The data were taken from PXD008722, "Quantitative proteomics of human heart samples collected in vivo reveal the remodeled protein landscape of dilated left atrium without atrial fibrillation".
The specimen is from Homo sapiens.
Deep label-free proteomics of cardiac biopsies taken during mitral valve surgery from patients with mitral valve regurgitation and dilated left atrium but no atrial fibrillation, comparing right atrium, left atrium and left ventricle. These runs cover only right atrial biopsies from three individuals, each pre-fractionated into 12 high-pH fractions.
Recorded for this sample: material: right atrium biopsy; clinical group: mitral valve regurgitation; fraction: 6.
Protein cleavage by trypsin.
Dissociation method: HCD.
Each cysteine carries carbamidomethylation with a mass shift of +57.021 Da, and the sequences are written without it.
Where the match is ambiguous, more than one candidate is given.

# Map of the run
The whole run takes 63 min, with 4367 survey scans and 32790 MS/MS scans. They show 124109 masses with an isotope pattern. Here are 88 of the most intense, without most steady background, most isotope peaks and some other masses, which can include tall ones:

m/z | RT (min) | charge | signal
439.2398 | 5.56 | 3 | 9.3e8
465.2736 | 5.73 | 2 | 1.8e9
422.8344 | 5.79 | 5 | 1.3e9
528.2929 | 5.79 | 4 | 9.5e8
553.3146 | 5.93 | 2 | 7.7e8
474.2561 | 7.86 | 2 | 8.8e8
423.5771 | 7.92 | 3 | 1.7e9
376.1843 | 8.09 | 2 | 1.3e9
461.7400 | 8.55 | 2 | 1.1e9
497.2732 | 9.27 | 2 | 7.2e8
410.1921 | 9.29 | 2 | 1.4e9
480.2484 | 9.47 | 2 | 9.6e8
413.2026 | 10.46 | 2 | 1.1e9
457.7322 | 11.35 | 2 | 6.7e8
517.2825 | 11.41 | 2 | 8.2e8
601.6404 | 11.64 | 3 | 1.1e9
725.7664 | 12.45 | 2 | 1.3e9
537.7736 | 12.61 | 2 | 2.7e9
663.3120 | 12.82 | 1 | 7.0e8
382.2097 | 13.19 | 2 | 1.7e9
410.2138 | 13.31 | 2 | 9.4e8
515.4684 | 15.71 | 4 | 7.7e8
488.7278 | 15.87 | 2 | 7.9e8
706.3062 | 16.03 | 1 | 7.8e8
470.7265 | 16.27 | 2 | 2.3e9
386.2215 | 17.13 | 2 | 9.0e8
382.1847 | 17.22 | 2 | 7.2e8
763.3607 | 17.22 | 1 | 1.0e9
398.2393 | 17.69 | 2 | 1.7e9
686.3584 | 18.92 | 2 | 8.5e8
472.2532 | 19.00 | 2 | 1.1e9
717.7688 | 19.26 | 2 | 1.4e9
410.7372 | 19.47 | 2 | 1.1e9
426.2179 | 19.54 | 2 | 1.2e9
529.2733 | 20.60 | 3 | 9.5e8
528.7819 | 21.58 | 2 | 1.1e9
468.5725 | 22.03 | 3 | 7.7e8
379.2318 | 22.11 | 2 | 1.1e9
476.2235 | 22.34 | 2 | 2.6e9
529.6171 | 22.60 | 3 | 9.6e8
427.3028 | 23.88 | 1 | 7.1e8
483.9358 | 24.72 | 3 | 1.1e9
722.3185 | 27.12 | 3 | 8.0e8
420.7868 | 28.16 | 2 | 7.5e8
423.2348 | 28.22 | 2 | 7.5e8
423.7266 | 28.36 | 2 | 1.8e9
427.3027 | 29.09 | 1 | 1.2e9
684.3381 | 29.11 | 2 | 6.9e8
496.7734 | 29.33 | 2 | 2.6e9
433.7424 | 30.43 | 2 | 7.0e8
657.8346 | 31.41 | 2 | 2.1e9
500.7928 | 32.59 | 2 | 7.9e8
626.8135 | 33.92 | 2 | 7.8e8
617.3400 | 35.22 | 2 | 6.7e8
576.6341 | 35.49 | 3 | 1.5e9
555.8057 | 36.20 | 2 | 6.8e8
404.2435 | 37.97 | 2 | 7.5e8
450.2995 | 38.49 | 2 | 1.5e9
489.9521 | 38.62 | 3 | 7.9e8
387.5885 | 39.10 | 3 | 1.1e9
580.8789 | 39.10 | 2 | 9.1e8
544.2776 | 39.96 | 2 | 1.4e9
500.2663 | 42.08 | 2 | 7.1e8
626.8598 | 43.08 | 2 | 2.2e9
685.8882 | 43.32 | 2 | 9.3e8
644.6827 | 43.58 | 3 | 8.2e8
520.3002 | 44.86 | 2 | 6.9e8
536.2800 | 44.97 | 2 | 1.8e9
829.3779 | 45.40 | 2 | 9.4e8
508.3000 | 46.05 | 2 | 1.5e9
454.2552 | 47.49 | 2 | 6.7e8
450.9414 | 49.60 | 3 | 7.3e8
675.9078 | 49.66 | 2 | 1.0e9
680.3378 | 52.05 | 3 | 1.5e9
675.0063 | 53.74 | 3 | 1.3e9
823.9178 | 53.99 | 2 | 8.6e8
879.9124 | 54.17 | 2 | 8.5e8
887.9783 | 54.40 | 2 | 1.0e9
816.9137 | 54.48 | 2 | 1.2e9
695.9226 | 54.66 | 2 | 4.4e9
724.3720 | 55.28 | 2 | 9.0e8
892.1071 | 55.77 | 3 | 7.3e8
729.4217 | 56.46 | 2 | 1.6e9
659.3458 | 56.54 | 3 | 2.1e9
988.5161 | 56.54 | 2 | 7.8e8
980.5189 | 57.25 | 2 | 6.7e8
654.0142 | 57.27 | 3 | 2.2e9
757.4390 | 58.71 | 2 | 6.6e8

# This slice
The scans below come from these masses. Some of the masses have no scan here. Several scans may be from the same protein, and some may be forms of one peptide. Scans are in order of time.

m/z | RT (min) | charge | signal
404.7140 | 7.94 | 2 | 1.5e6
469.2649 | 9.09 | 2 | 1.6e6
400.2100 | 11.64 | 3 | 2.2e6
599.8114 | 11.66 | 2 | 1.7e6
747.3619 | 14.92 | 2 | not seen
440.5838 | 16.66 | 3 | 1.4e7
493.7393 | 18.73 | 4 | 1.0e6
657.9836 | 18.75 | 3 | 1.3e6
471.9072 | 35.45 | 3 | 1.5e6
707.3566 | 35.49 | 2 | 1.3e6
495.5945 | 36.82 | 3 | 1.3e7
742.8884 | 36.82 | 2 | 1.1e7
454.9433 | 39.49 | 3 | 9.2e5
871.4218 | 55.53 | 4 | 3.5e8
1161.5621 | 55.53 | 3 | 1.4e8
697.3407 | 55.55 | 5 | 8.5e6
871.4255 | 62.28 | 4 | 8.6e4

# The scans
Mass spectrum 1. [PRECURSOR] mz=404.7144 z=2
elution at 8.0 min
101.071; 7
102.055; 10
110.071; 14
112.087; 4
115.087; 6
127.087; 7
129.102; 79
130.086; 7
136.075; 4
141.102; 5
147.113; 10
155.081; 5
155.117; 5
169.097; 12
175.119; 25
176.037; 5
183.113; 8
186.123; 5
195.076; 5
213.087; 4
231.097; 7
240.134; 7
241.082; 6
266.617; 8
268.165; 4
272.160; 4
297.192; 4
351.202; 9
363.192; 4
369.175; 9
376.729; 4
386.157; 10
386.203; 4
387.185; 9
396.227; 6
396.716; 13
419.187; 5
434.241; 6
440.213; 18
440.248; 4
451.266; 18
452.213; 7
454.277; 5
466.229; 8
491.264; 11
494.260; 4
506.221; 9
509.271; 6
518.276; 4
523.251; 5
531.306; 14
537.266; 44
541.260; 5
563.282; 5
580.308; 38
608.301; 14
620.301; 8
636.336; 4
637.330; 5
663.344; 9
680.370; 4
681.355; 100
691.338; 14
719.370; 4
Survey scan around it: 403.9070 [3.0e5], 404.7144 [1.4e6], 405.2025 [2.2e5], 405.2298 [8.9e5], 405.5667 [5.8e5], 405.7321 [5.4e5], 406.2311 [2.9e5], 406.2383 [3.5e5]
Likeliest peptide: TVANM[+31.9898]IK
Confidence: 0.40
Alternative assignments: none
Protein: S-phase kinase-associated protein 1 (SKP1, P63208), if the peptide is right
Explained peaks: y1-H2O at 129.102 | y4 at 537.266 | y5 at 608.301 | y1 at 147.113 | b4-NH3 at 369.175 | b2-H2O at 183.113 | y1-NH3 at 130.086 | b3 at 272.160 | b4 at 386.203

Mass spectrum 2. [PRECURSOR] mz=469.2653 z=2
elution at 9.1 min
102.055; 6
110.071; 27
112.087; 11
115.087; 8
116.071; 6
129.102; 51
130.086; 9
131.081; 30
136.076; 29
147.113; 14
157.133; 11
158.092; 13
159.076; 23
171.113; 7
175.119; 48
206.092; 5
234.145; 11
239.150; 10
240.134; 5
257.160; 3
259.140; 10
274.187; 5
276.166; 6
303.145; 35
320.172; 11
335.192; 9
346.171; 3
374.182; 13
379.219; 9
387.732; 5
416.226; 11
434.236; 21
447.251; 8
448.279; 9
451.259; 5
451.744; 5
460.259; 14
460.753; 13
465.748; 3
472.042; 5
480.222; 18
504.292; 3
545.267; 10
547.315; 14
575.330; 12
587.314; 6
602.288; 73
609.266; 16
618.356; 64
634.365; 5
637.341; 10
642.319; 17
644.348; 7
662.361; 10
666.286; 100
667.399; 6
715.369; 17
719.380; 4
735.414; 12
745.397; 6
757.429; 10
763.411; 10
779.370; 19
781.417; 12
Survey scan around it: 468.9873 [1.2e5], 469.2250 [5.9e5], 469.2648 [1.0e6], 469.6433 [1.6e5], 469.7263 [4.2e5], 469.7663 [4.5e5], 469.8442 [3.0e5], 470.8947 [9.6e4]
Likeliest peptide: YRAIASTR
Confidence: 0.99
Alternative assignments: none
Protein: Ribonuclease 4 (RNASE4, P34096)
Explained peaks: y6 at 618.356 | y1 at 175.119 | b2-NH3 at 303.145 | imm. Y at 136.076 | y4 at 434.236 | y5 at 547.315 | prec-H2O^2 at 460.259 | prec-NH3^2 at 460.753 | b3-NH3 at 374.182 | y1-NH3 at 158.092 | b5 at 575.330 | a7 at 735.414 | y4-H2O at 416.226 | b2 at 320.172 | imm. R-NH3 at 112.087 | b6 at 662.361 | y7-NH3 at 757.429 | y2-NH3 at 259.140 | b7 at 763.411 | y7-NH3^2 at 379.219 | b6-H2O at 644.348 | b7-H2O at 745.397 | y2 at 276.166 | y7^2 at 387.732 | a6 at 634.365 | b4 at 504.292 | y3-NH3 at 346.171

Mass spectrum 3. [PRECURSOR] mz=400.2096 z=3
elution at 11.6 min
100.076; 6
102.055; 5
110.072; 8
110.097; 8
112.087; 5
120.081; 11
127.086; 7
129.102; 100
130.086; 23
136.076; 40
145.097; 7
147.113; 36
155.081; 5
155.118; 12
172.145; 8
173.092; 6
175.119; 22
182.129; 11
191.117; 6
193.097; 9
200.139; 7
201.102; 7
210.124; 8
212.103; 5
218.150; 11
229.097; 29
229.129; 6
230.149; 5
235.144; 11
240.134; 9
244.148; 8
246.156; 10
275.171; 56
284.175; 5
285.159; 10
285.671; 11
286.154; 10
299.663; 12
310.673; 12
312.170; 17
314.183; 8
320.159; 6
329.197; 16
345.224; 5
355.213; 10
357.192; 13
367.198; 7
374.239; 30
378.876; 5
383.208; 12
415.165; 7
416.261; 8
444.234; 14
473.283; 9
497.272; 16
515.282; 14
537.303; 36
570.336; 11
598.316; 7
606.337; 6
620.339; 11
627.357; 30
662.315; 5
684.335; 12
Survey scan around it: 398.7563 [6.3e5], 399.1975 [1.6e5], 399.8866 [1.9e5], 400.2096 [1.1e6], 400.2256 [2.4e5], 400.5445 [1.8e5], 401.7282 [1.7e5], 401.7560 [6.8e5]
Likeliest peptide: TKEGVM[+15.9949]YVGAK
Confidence: 0.99
Alternative assignments: none
Protein: Gamma-synuclein (SNCG, O76070)
Explained peaks: y1-H2O at 129.102 | y3 at 275.171 | imm. Y at 136.076 | y5 at 537.303 | y1 at 147.113 | y4 at 374.239 | y1-NH3 at 130.086 | b5-H2O at 497.272 | b5 at 515.282 | y6 at 684.335 | y2 at 218.150 | y6-CH4SO at 620.339 | y2-H2O at 200.139 | b6-CH4SO at 598.316 | internal YVG at 320.159 | b6 at 662.315 | prec-CH4SO^3 at 378.876 | imm. E at 102.055 | b2 at 230.149

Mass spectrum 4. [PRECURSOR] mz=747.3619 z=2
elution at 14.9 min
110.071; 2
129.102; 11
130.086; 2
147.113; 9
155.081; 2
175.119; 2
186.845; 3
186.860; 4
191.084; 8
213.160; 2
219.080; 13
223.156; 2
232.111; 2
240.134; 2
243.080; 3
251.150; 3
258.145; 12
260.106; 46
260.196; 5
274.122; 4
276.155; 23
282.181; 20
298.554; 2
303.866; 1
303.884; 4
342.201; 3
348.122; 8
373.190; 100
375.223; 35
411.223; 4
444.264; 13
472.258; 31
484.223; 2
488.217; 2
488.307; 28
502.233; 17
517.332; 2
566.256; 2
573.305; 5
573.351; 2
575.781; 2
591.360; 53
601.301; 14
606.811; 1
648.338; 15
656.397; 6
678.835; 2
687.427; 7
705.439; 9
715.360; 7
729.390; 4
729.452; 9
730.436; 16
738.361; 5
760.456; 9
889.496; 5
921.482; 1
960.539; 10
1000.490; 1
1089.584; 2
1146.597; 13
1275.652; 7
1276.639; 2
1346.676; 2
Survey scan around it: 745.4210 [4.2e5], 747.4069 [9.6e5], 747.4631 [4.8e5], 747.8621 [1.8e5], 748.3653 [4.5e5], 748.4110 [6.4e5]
Likeliest peptide: M[+15.9949]AEGEAEGSVKEIK
Confidence: 0.99
Alternative assignments: none
Protein: Optineurin (OPTN, Q96CV9)
Explained peaks: y9-NH3^2 at 472.258 | y11 at 1146.597 | b2 at 219.080 | y1-H2O at 129.102 | y9 at 960.539 | y1 at 147.113 | y7 at 760.456 | b3 at 348.122 | a2 at 191.084 | prec-CH4SO^2 at 715.360 | y12 at 1275.652 | prec-H2O^2 at 738.361 | y8 at 889.496 | y2 at 260.196 | y4 at 517.332 | y13 at 1346.676 | b2-CH4SO at 155.081 | y1-NH3 at 130.086 | y10 at 1089.584

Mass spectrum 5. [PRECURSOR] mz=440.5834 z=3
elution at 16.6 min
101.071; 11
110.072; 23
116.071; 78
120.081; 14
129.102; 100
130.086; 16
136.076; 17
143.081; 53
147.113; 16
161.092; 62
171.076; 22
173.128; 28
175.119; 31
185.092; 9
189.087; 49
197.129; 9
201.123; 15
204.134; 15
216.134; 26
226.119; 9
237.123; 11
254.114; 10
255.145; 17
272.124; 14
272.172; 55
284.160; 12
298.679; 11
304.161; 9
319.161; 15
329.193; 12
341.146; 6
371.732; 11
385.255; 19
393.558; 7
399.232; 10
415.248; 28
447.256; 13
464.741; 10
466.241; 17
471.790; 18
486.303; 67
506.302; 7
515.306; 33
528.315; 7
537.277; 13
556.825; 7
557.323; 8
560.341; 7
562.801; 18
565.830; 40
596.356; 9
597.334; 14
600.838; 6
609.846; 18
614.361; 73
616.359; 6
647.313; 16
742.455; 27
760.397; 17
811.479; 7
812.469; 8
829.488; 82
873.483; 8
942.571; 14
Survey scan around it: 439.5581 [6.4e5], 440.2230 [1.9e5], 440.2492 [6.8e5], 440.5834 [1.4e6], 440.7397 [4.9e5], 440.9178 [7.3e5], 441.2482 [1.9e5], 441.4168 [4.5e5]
Likeliest peptide: TYRPELIKDGK
Confidence: 0.90
Alternative assignments: none
Protein: D-aminoacyl-tRNA deacylase 1 (DTD1, Q8TEA8)
Explained peaks: y1-H2O at 129.102 | y10^2 at 609.846 | b6 at 760.397 | imm. Y at 136.076 | y1-NH3 at 130.086 | b5 at 647.313 | y1 at 147.113 | y3 at 319.161 | y2 at 204.134 | y4 at 447.256 | a2 at 237.123 | b7 at 873.483 | y5 at 560.341 | y9^2 at 528.315 | y10-H2O^2 at 600.838
Likely co-fragmented peptide: STTSISKQTLPR, charge 3, m/z 440.25; its peaks: y1 at 175.119 | b2 at 189.087 | y2 at 272.172 | y3 at 385.255 | y4 at 486.303 | y5 at 614.361 | y6 at 742.455 | y7 at 829.488 | y8 at 942.571

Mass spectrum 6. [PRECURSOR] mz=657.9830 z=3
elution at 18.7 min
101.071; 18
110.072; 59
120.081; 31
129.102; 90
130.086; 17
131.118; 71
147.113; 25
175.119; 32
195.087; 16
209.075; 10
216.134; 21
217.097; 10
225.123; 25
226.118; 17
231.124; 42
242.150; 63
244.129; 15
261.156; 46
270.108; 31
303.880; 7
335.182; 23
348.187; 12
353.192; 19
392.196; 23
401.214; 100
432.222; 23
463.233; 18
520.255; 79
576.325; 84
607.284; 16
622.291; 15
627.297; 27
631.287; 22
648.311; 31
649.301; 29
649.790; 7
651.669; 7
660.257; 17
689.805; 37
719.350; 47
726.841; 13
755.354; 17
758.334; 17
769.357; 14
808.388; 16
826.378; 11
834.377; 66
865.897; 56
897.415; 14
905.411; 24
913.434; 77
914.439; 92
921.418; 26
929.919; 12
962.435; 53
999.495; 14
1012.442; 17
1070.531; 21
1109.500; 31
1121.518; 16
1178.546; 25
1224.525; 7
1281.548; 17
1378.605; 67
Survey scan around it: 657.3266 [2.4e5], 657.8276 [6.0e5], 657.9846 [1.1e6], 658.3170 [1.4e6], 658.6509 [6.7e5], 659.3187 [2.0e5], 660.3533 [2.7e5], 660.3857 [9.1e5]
Likeliest peptide: LQSKHPGDFGADAQGAMNK
Confidence: 0.99
Alternative assignments: none
Protein: Myoglobin (MB, P02144)
Explained peaks: y1-H2O at 129.102 | b5-H2O at 576.325 | y5 at 520.255 | y14 at 1378.605 | y8 at 834.377 | b2 at 242.150 | imm. H at 110.072 | y17^2 at 865.897 | y10 at 962.435 | y7 at 719.350 | y2 at 261.156 | y14^2 at 689.805 | y6 at 648.311 | y11 at 1109.500 | internal PGD at 270.108 | imm. F at 120.081 | b12^2 at 627.297 | y18-NH3^2 at 921.418 | b2-NH3 at 225.123 | y1 at 147.113 | y9 at 905.411 | b8^2 at 432.222 | y3 at 392.196 | internal SKH-H2O at 335.182 | y6-NH3 at 631.287 | internal SK at 216.134 | internal SKH at 353.192 | y4 at 463.233 | imm. Q at 101.071 | y1-NH3 at 130.086 | b15^2 at 755.354 | y13 at 1281.548 | y15^2 at 758.334 | y2-NH3 at 244.129 | b14^2 at 726.841 | y18^2 at 929.919 | y12 at 1224.525

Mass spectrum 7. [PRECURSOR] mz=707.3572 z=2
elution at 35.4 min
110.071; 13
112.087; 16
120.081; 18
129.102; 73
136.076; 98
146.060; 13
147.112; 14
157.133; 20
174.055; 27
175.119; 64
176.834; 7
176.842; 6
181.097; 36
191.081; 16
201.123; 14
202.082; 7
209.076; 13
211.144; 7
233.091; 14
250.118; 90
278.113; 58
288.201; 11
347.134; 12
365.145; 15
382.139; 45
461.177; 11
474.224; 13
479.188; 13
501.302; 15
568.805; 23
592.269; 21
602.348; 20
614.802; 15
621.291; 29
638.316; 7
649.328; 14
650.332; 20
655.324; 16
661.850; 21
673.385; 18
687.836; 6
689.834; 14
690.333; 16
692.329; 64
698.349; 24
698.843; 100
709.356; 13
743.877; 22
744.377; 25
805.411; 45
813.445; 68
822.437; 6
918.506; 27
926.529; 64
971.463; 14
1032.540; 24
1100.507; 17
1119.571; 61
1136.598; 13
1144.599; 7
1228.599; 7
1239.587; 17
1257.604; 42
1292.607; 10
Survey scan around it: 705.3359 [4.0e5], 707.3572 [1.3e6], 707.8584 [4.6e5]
Likeliest peptide: NYSNLLAFCRR
Confidence: 0.99
Alternative assignments: none
Protein: Metaxin-2 (MTX2, O75431)
Explained peaks: prec-NH3^2 at 698.843 | imm. Y at 136.076 | a2 at 250.118 | y1 at 175.119 | y5-NH3 at 692.329 | y9-NH3 at 1119.571 | b2 at 278.113 | y6-NH3 at 805.411 | y4-NH3 at 621.291 | y7-NH3 at 918.506 | y8-NH3 at 1032.540 | prec-H2O^2 at 698.349 | y9^2 at 568.805 | b5 at 592.269 | y10^2 at 650.332 | imm. F at 120.081 | b10 at 1239.587 | imm. R-NH3 at 112.087 | b3 at 365.145 | y9 at 1136.598 | y3-NH3 at 474.224 | b4 at 479.188 | y5 at 709.356 | b3-H2O at 347.134 | b4-H2O at 461.177 | internal SN at 202.082 | y4 at 638.316 | y6 at 822.437

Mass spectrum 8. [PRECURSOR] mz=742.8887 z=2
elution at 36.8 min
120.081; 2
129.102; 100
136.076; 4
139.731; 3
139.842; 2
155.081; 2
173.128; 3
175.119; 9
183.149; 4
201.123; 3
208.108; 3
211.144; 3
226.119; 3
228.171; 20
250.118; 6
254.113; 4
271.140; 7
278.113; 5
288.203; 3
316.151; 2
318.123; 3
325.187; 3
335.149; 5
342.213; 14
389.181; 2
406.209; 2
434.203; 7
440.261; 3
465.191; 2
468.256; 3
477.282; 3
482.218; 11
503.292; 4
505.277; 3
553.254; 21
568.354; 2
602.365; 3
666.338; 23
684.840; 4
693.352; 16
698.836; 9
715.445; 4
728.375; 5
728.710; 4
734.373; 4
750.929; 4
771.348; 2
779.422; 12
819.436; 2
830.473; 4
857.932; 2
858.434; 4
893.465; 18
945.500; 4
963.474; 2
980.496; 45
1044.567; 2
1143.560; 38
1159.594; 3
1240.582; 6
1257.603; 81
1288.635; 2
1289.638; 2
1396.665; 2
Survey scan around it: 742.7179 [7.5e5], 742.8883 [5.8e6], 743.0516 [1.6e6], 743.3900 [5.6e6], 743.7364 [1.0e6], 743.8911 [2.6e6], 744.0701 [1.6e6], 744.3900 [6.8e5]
Likeliest peptide: VKNYSNLLAFCR
Confidence: 0.99
Alternative assignments: none
Protein: Metaxin-2 (MTX2, O75431)
Explained peaks: y10 at 1257.603 | y8 at 980.496 | y9 at 1143.560 | y5 at 666.338 | y4 at 553.254 | b2 at 228.171 | y7 at 893.465 | y11^2 at 693.352 | b3 at 342.213 | y6 at 779.422 | y3 at 482.218 | y1 at 175.119 | internal NY-CO at 250.118 | y10-NH3 at 1240.582 | y2 at 335.149 | internal NY at 278.113 | y11-NH3^2 at 684.840 | prec-NH3^2 at 734.373 | imm. Y at 136.076 | y2-NH3 at 318.123 | b2-NH3 at 211.144 | b4 at 505.277 | a4 at 477.282 | b3-NH3 at 325.187 | y3-NH3 at 465.191 | y8-NH3 at 963.474 | internal KNY at 406.209 | imm. F at 120.081 | b7 at 819.436

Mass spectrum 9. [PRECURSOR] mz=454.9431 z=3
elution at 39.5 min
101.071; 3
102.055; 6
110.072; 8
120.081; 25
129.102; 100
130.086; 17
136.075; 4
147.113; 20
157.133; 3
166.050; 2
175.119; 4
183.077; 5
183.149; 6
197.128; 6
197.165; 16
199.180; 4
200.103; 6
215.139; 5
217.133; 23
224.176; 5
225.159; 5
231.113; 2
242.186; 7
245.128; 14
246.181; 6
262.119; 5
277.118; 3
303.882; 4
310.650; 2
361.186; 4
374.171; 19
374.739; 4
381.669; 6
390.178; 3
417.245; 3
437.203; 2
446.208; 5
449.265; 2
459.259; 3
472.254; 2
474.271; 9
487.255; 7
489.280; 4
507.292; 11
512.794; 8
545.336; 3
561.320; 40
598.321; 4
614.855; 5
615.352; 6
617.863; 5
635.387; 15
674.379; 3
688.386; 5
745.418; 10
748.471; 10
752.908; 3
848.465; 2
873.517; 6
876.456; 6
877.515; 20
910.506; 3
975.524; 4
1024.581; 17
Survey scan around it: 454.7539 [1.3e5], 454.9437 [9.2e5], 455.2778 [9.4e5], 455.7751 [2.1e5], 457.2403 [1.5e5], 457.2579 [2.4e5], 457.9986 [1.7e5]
Likeliest peptide: KLPFEIKNFVK
Confidence: 0.99
Alternative assignments: none
Protein: Aspartate--tRNA ligase, mitochondrial (DARS2, Q6PI48)
Explained peaks: y1-H2O at 129.102 | y9^2 at 561.320 | imm. F at 120.081 | internal PF-CO at 217.133 | y1 at 147.113 | y7 at 877.515 | internal PFE at 374.171 | y1-NH3 at 130.086 | y8 at 1024.581 | y5 at 635.387 | internal PF at 245.128 | y4 at 507.292 | y6 at 748.471 | y8^2 at 512.794 | internal LPFE at 487.255 | b2 at 242.186 | imm. E at 102.055 | b5 at 615.352 | y3^2 at 197.128 | y2 at 246.181 | y10^2 at 617.863 | b2-NH3 at 225.159 | b2-H2O at 224.176 | internal NF at 262.119 | y6^2 at 374.739 | internal NFV at 361.186 | b5-NH3 at 598.321 | y4-H2O at 489.280 | internal FE at 277.118 | prec-NH3^3 at 449.265

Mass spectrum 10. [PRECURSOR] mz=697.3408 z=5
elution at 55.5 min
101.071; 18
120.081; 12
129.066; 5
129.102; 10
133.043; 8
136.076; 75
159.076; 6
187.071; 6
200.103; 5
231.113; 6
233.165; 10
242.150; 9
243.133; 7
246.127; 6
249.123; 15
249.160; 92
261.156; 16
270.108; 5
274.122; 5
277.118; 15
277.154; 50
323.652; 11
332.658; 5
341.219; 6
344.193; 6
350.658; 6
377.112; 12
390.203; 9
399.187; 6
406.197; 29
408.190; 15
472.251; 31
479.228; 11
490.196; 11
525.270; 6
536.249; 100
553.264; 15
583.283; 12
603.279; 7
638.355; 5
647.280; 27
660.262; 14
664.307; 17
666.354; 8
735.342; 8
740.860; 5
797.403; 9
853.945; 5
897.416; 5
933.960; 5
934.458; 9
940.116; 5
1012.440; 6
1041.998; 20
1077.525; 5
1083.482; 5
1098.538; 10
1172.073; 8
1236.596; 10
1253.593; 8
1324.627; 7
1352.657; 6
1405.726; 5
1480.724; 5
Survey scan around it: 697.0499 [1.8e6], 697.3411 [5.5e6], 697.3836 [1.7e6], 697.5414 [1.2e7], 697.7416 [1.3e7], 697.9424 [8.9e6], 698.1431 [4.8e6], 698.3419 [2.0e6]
Likeliest peptide: YLEFISECIIQVLQSKHPGDFGADAQGAM[+15.9949]NK
Confidence: 0.90
Alternative assignments: none
Protein: Myoglobin (MB, P02144)
Explained peaks: y5 at 536.249 | a2 at 249.160 | imm. Y at 136.076 | b2 at 277.154 | y5-CH4SO at 472.251 | b3 at 406.197 | y6-NH3 at 647.280 | imm. Q at 101.071 | y6 at 664.307 | y2 at 261.156 | internal EF at 277.118 | b4 at 553.264 | y3 at 408.190 | internal EF-CO at 249.123 | imm. F at 120.081 | internal SEC at 377.112 | internal ISEC at 490.196 | y4 at 479.228 | y1-H2O at 129.102 | internal LEF at 390.203 | internal IQ at 242.150 | imm. C(cam) at 133.043 | b5 at 666.354 | y7 at 735.342 | internal LE at 243.133 | internal AD-CO at 159.076 | internal AD at 187.071 | a4 at 525.270 | internal IQV at 341.219 | y3-CH4SO at 344.193 | internal CI-CO at 246.127 | a5 at 638.355 | y6^2 at 332.658 | internal GA at 129.066 | internal CI at 274.122 | internal AQ at 200.103 | internal PGD at 270.108

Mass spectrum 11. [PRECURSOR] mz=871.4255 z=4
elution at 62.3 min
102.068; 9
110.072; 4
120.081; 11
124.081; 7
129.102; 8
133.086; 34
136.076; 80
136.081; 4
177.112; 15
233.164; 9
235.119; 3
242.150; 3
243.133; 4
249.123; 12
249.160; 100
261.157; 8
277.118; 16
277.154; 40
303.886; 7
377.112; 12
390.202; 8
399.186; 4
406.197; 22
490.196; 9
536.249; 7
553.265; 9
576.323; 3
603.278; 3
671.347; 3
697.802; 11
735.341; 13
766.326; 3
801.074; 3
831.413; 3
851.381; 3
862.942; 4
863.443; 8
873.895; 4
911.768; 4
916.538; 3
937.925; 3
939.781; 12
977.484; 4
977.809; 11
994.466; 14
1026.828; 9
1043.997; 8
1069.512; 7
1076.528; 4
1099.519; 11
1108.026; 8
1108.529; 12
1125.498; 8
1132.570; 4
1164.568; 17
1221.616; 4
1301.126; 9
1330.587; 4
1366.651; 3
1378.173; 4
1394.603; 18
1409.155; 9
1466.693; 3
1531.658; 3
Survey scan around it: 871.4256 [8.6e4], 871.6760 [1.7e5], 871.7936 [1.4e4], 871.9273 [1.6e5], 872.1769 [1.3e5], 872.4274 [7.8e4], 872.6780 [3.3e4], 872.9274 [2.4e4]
Same neutral mass as scan 10, at another charge, but 7 min later. Shared peaks include scan 10's b2, b3, b4, y2, y5 and y7.
Likeliest peptide: YLEFISECIIQVLQSKHPGDFGADAQGAM[+15.9949]NK
Confidence: 0.99
Alternative assignments: none
Protein: Myoglobin (MB, P02144)
Explained peaks: a2 at 249.160 | imm. Y at 136.076 | b2 at 277.154 | b3 at 406.197 | y14 at 1394.603 | y22^2 at 1164.568 | internal EF at 277.118 | y19^2 at 994.466 | y7 at 735.341 | internal SEC at 377.112 | y26^3 at 939.781 | y21^2 isotope at 1108.529 | internal EF-CO at 249.123 | y21-NH3^2 at 1099.519 | y14^2 at 697.802 | imm. F at 120.081 | y24^2 at 1301.126 | internal ISEC at 490.196 | y26^2 at 1409.155 | b4 at 553.265 | y1-H2O at 129.102 | y2 at 261.157 | y20^2 at 1043.997 | y11 at 1125.498 | internal LEF at 390.202 | y21^2 at 1108.026 | y5 at 536.249 | y29^3 at 1069.512 | internal LE at 243.133 | y22-CH4SO^2 at 1132.570 | y17^2 at 873.895 | imm. H at 110.072 | y15^2 at 766.326 | internal HP at 235.119 | internal IQ at 242.150 | y18^2 at 937.925 | y7-CH4SO at 671.347 | y15 at 1531.658

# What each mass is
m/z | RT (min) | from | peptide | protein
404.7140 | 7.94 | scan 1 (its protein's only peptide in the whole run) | TVANM[+31.9898]IK (only a guess) | SKP1, if the peptide is right (rests on one peptide)
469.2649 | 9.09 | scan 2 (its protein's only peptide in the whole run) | YRAIASTR | RNASE4 (rests on one peptide)
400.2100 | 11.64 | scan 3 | TKEGVM[+15.9949]YVGAK | SNCG
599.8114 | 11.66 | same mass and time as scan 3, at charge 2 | TKEGVM[+15.9949]YVGAK | SNCG
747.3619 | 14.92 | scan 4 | M[+15.9949]AEGEAEGSVKEIK | OPTN
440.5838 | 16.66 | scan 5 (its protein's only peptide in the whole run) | TYRPELIKDGK | DTD1 (rests on one peptide)
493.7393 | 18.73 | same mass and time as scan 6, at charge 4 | LQSKHPGDFGADAQGAMNK | MB
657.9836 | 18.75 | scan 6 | LQSKHPGDFGADAQGAMNK | MB
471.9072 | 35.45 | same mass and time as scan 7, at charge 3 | NYSNLLAFCRR | MTX2
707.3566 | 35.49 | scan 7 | NYSNLLAFCRR | MTX2
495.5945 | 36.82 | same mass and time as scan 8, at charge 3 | VKNYSNLLAFCR | MTX2
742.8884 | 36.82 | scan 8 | VKNYSNLLAFCR | MTX2
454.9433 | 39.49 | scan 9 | KLPFEIKNFVK | DARS2
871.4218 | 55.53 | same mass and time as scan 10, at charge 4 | YLEFISECIIQVLQSKHPGDFGADAQGAM[+15.9949]NK | MB
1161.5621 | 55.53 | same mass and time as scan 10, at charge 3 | YLEFISECIIQVLQSKHPGDFGADAQGAM[+15.9949]NK | MB
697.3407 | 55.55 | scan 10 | YLEFISECIIQVLQSKHPGDFGADAQGAM[+15.9949]NK | MB
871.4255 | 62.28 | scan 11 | YLEFISECIIQVLQSKHPGDFGADAQGAM[+15.9949]NK | MB

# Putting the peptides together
- Scans 6, 10 and 11: 2 peptides of Myoglobin (MB, P02144). These scans cover residues 104-134 of its 154 residues.
- Scans 7 and 8: 2 peptides of Metaxin-2 (MTX2, O75431). These scans cover residues 236-248 of its 263 residues.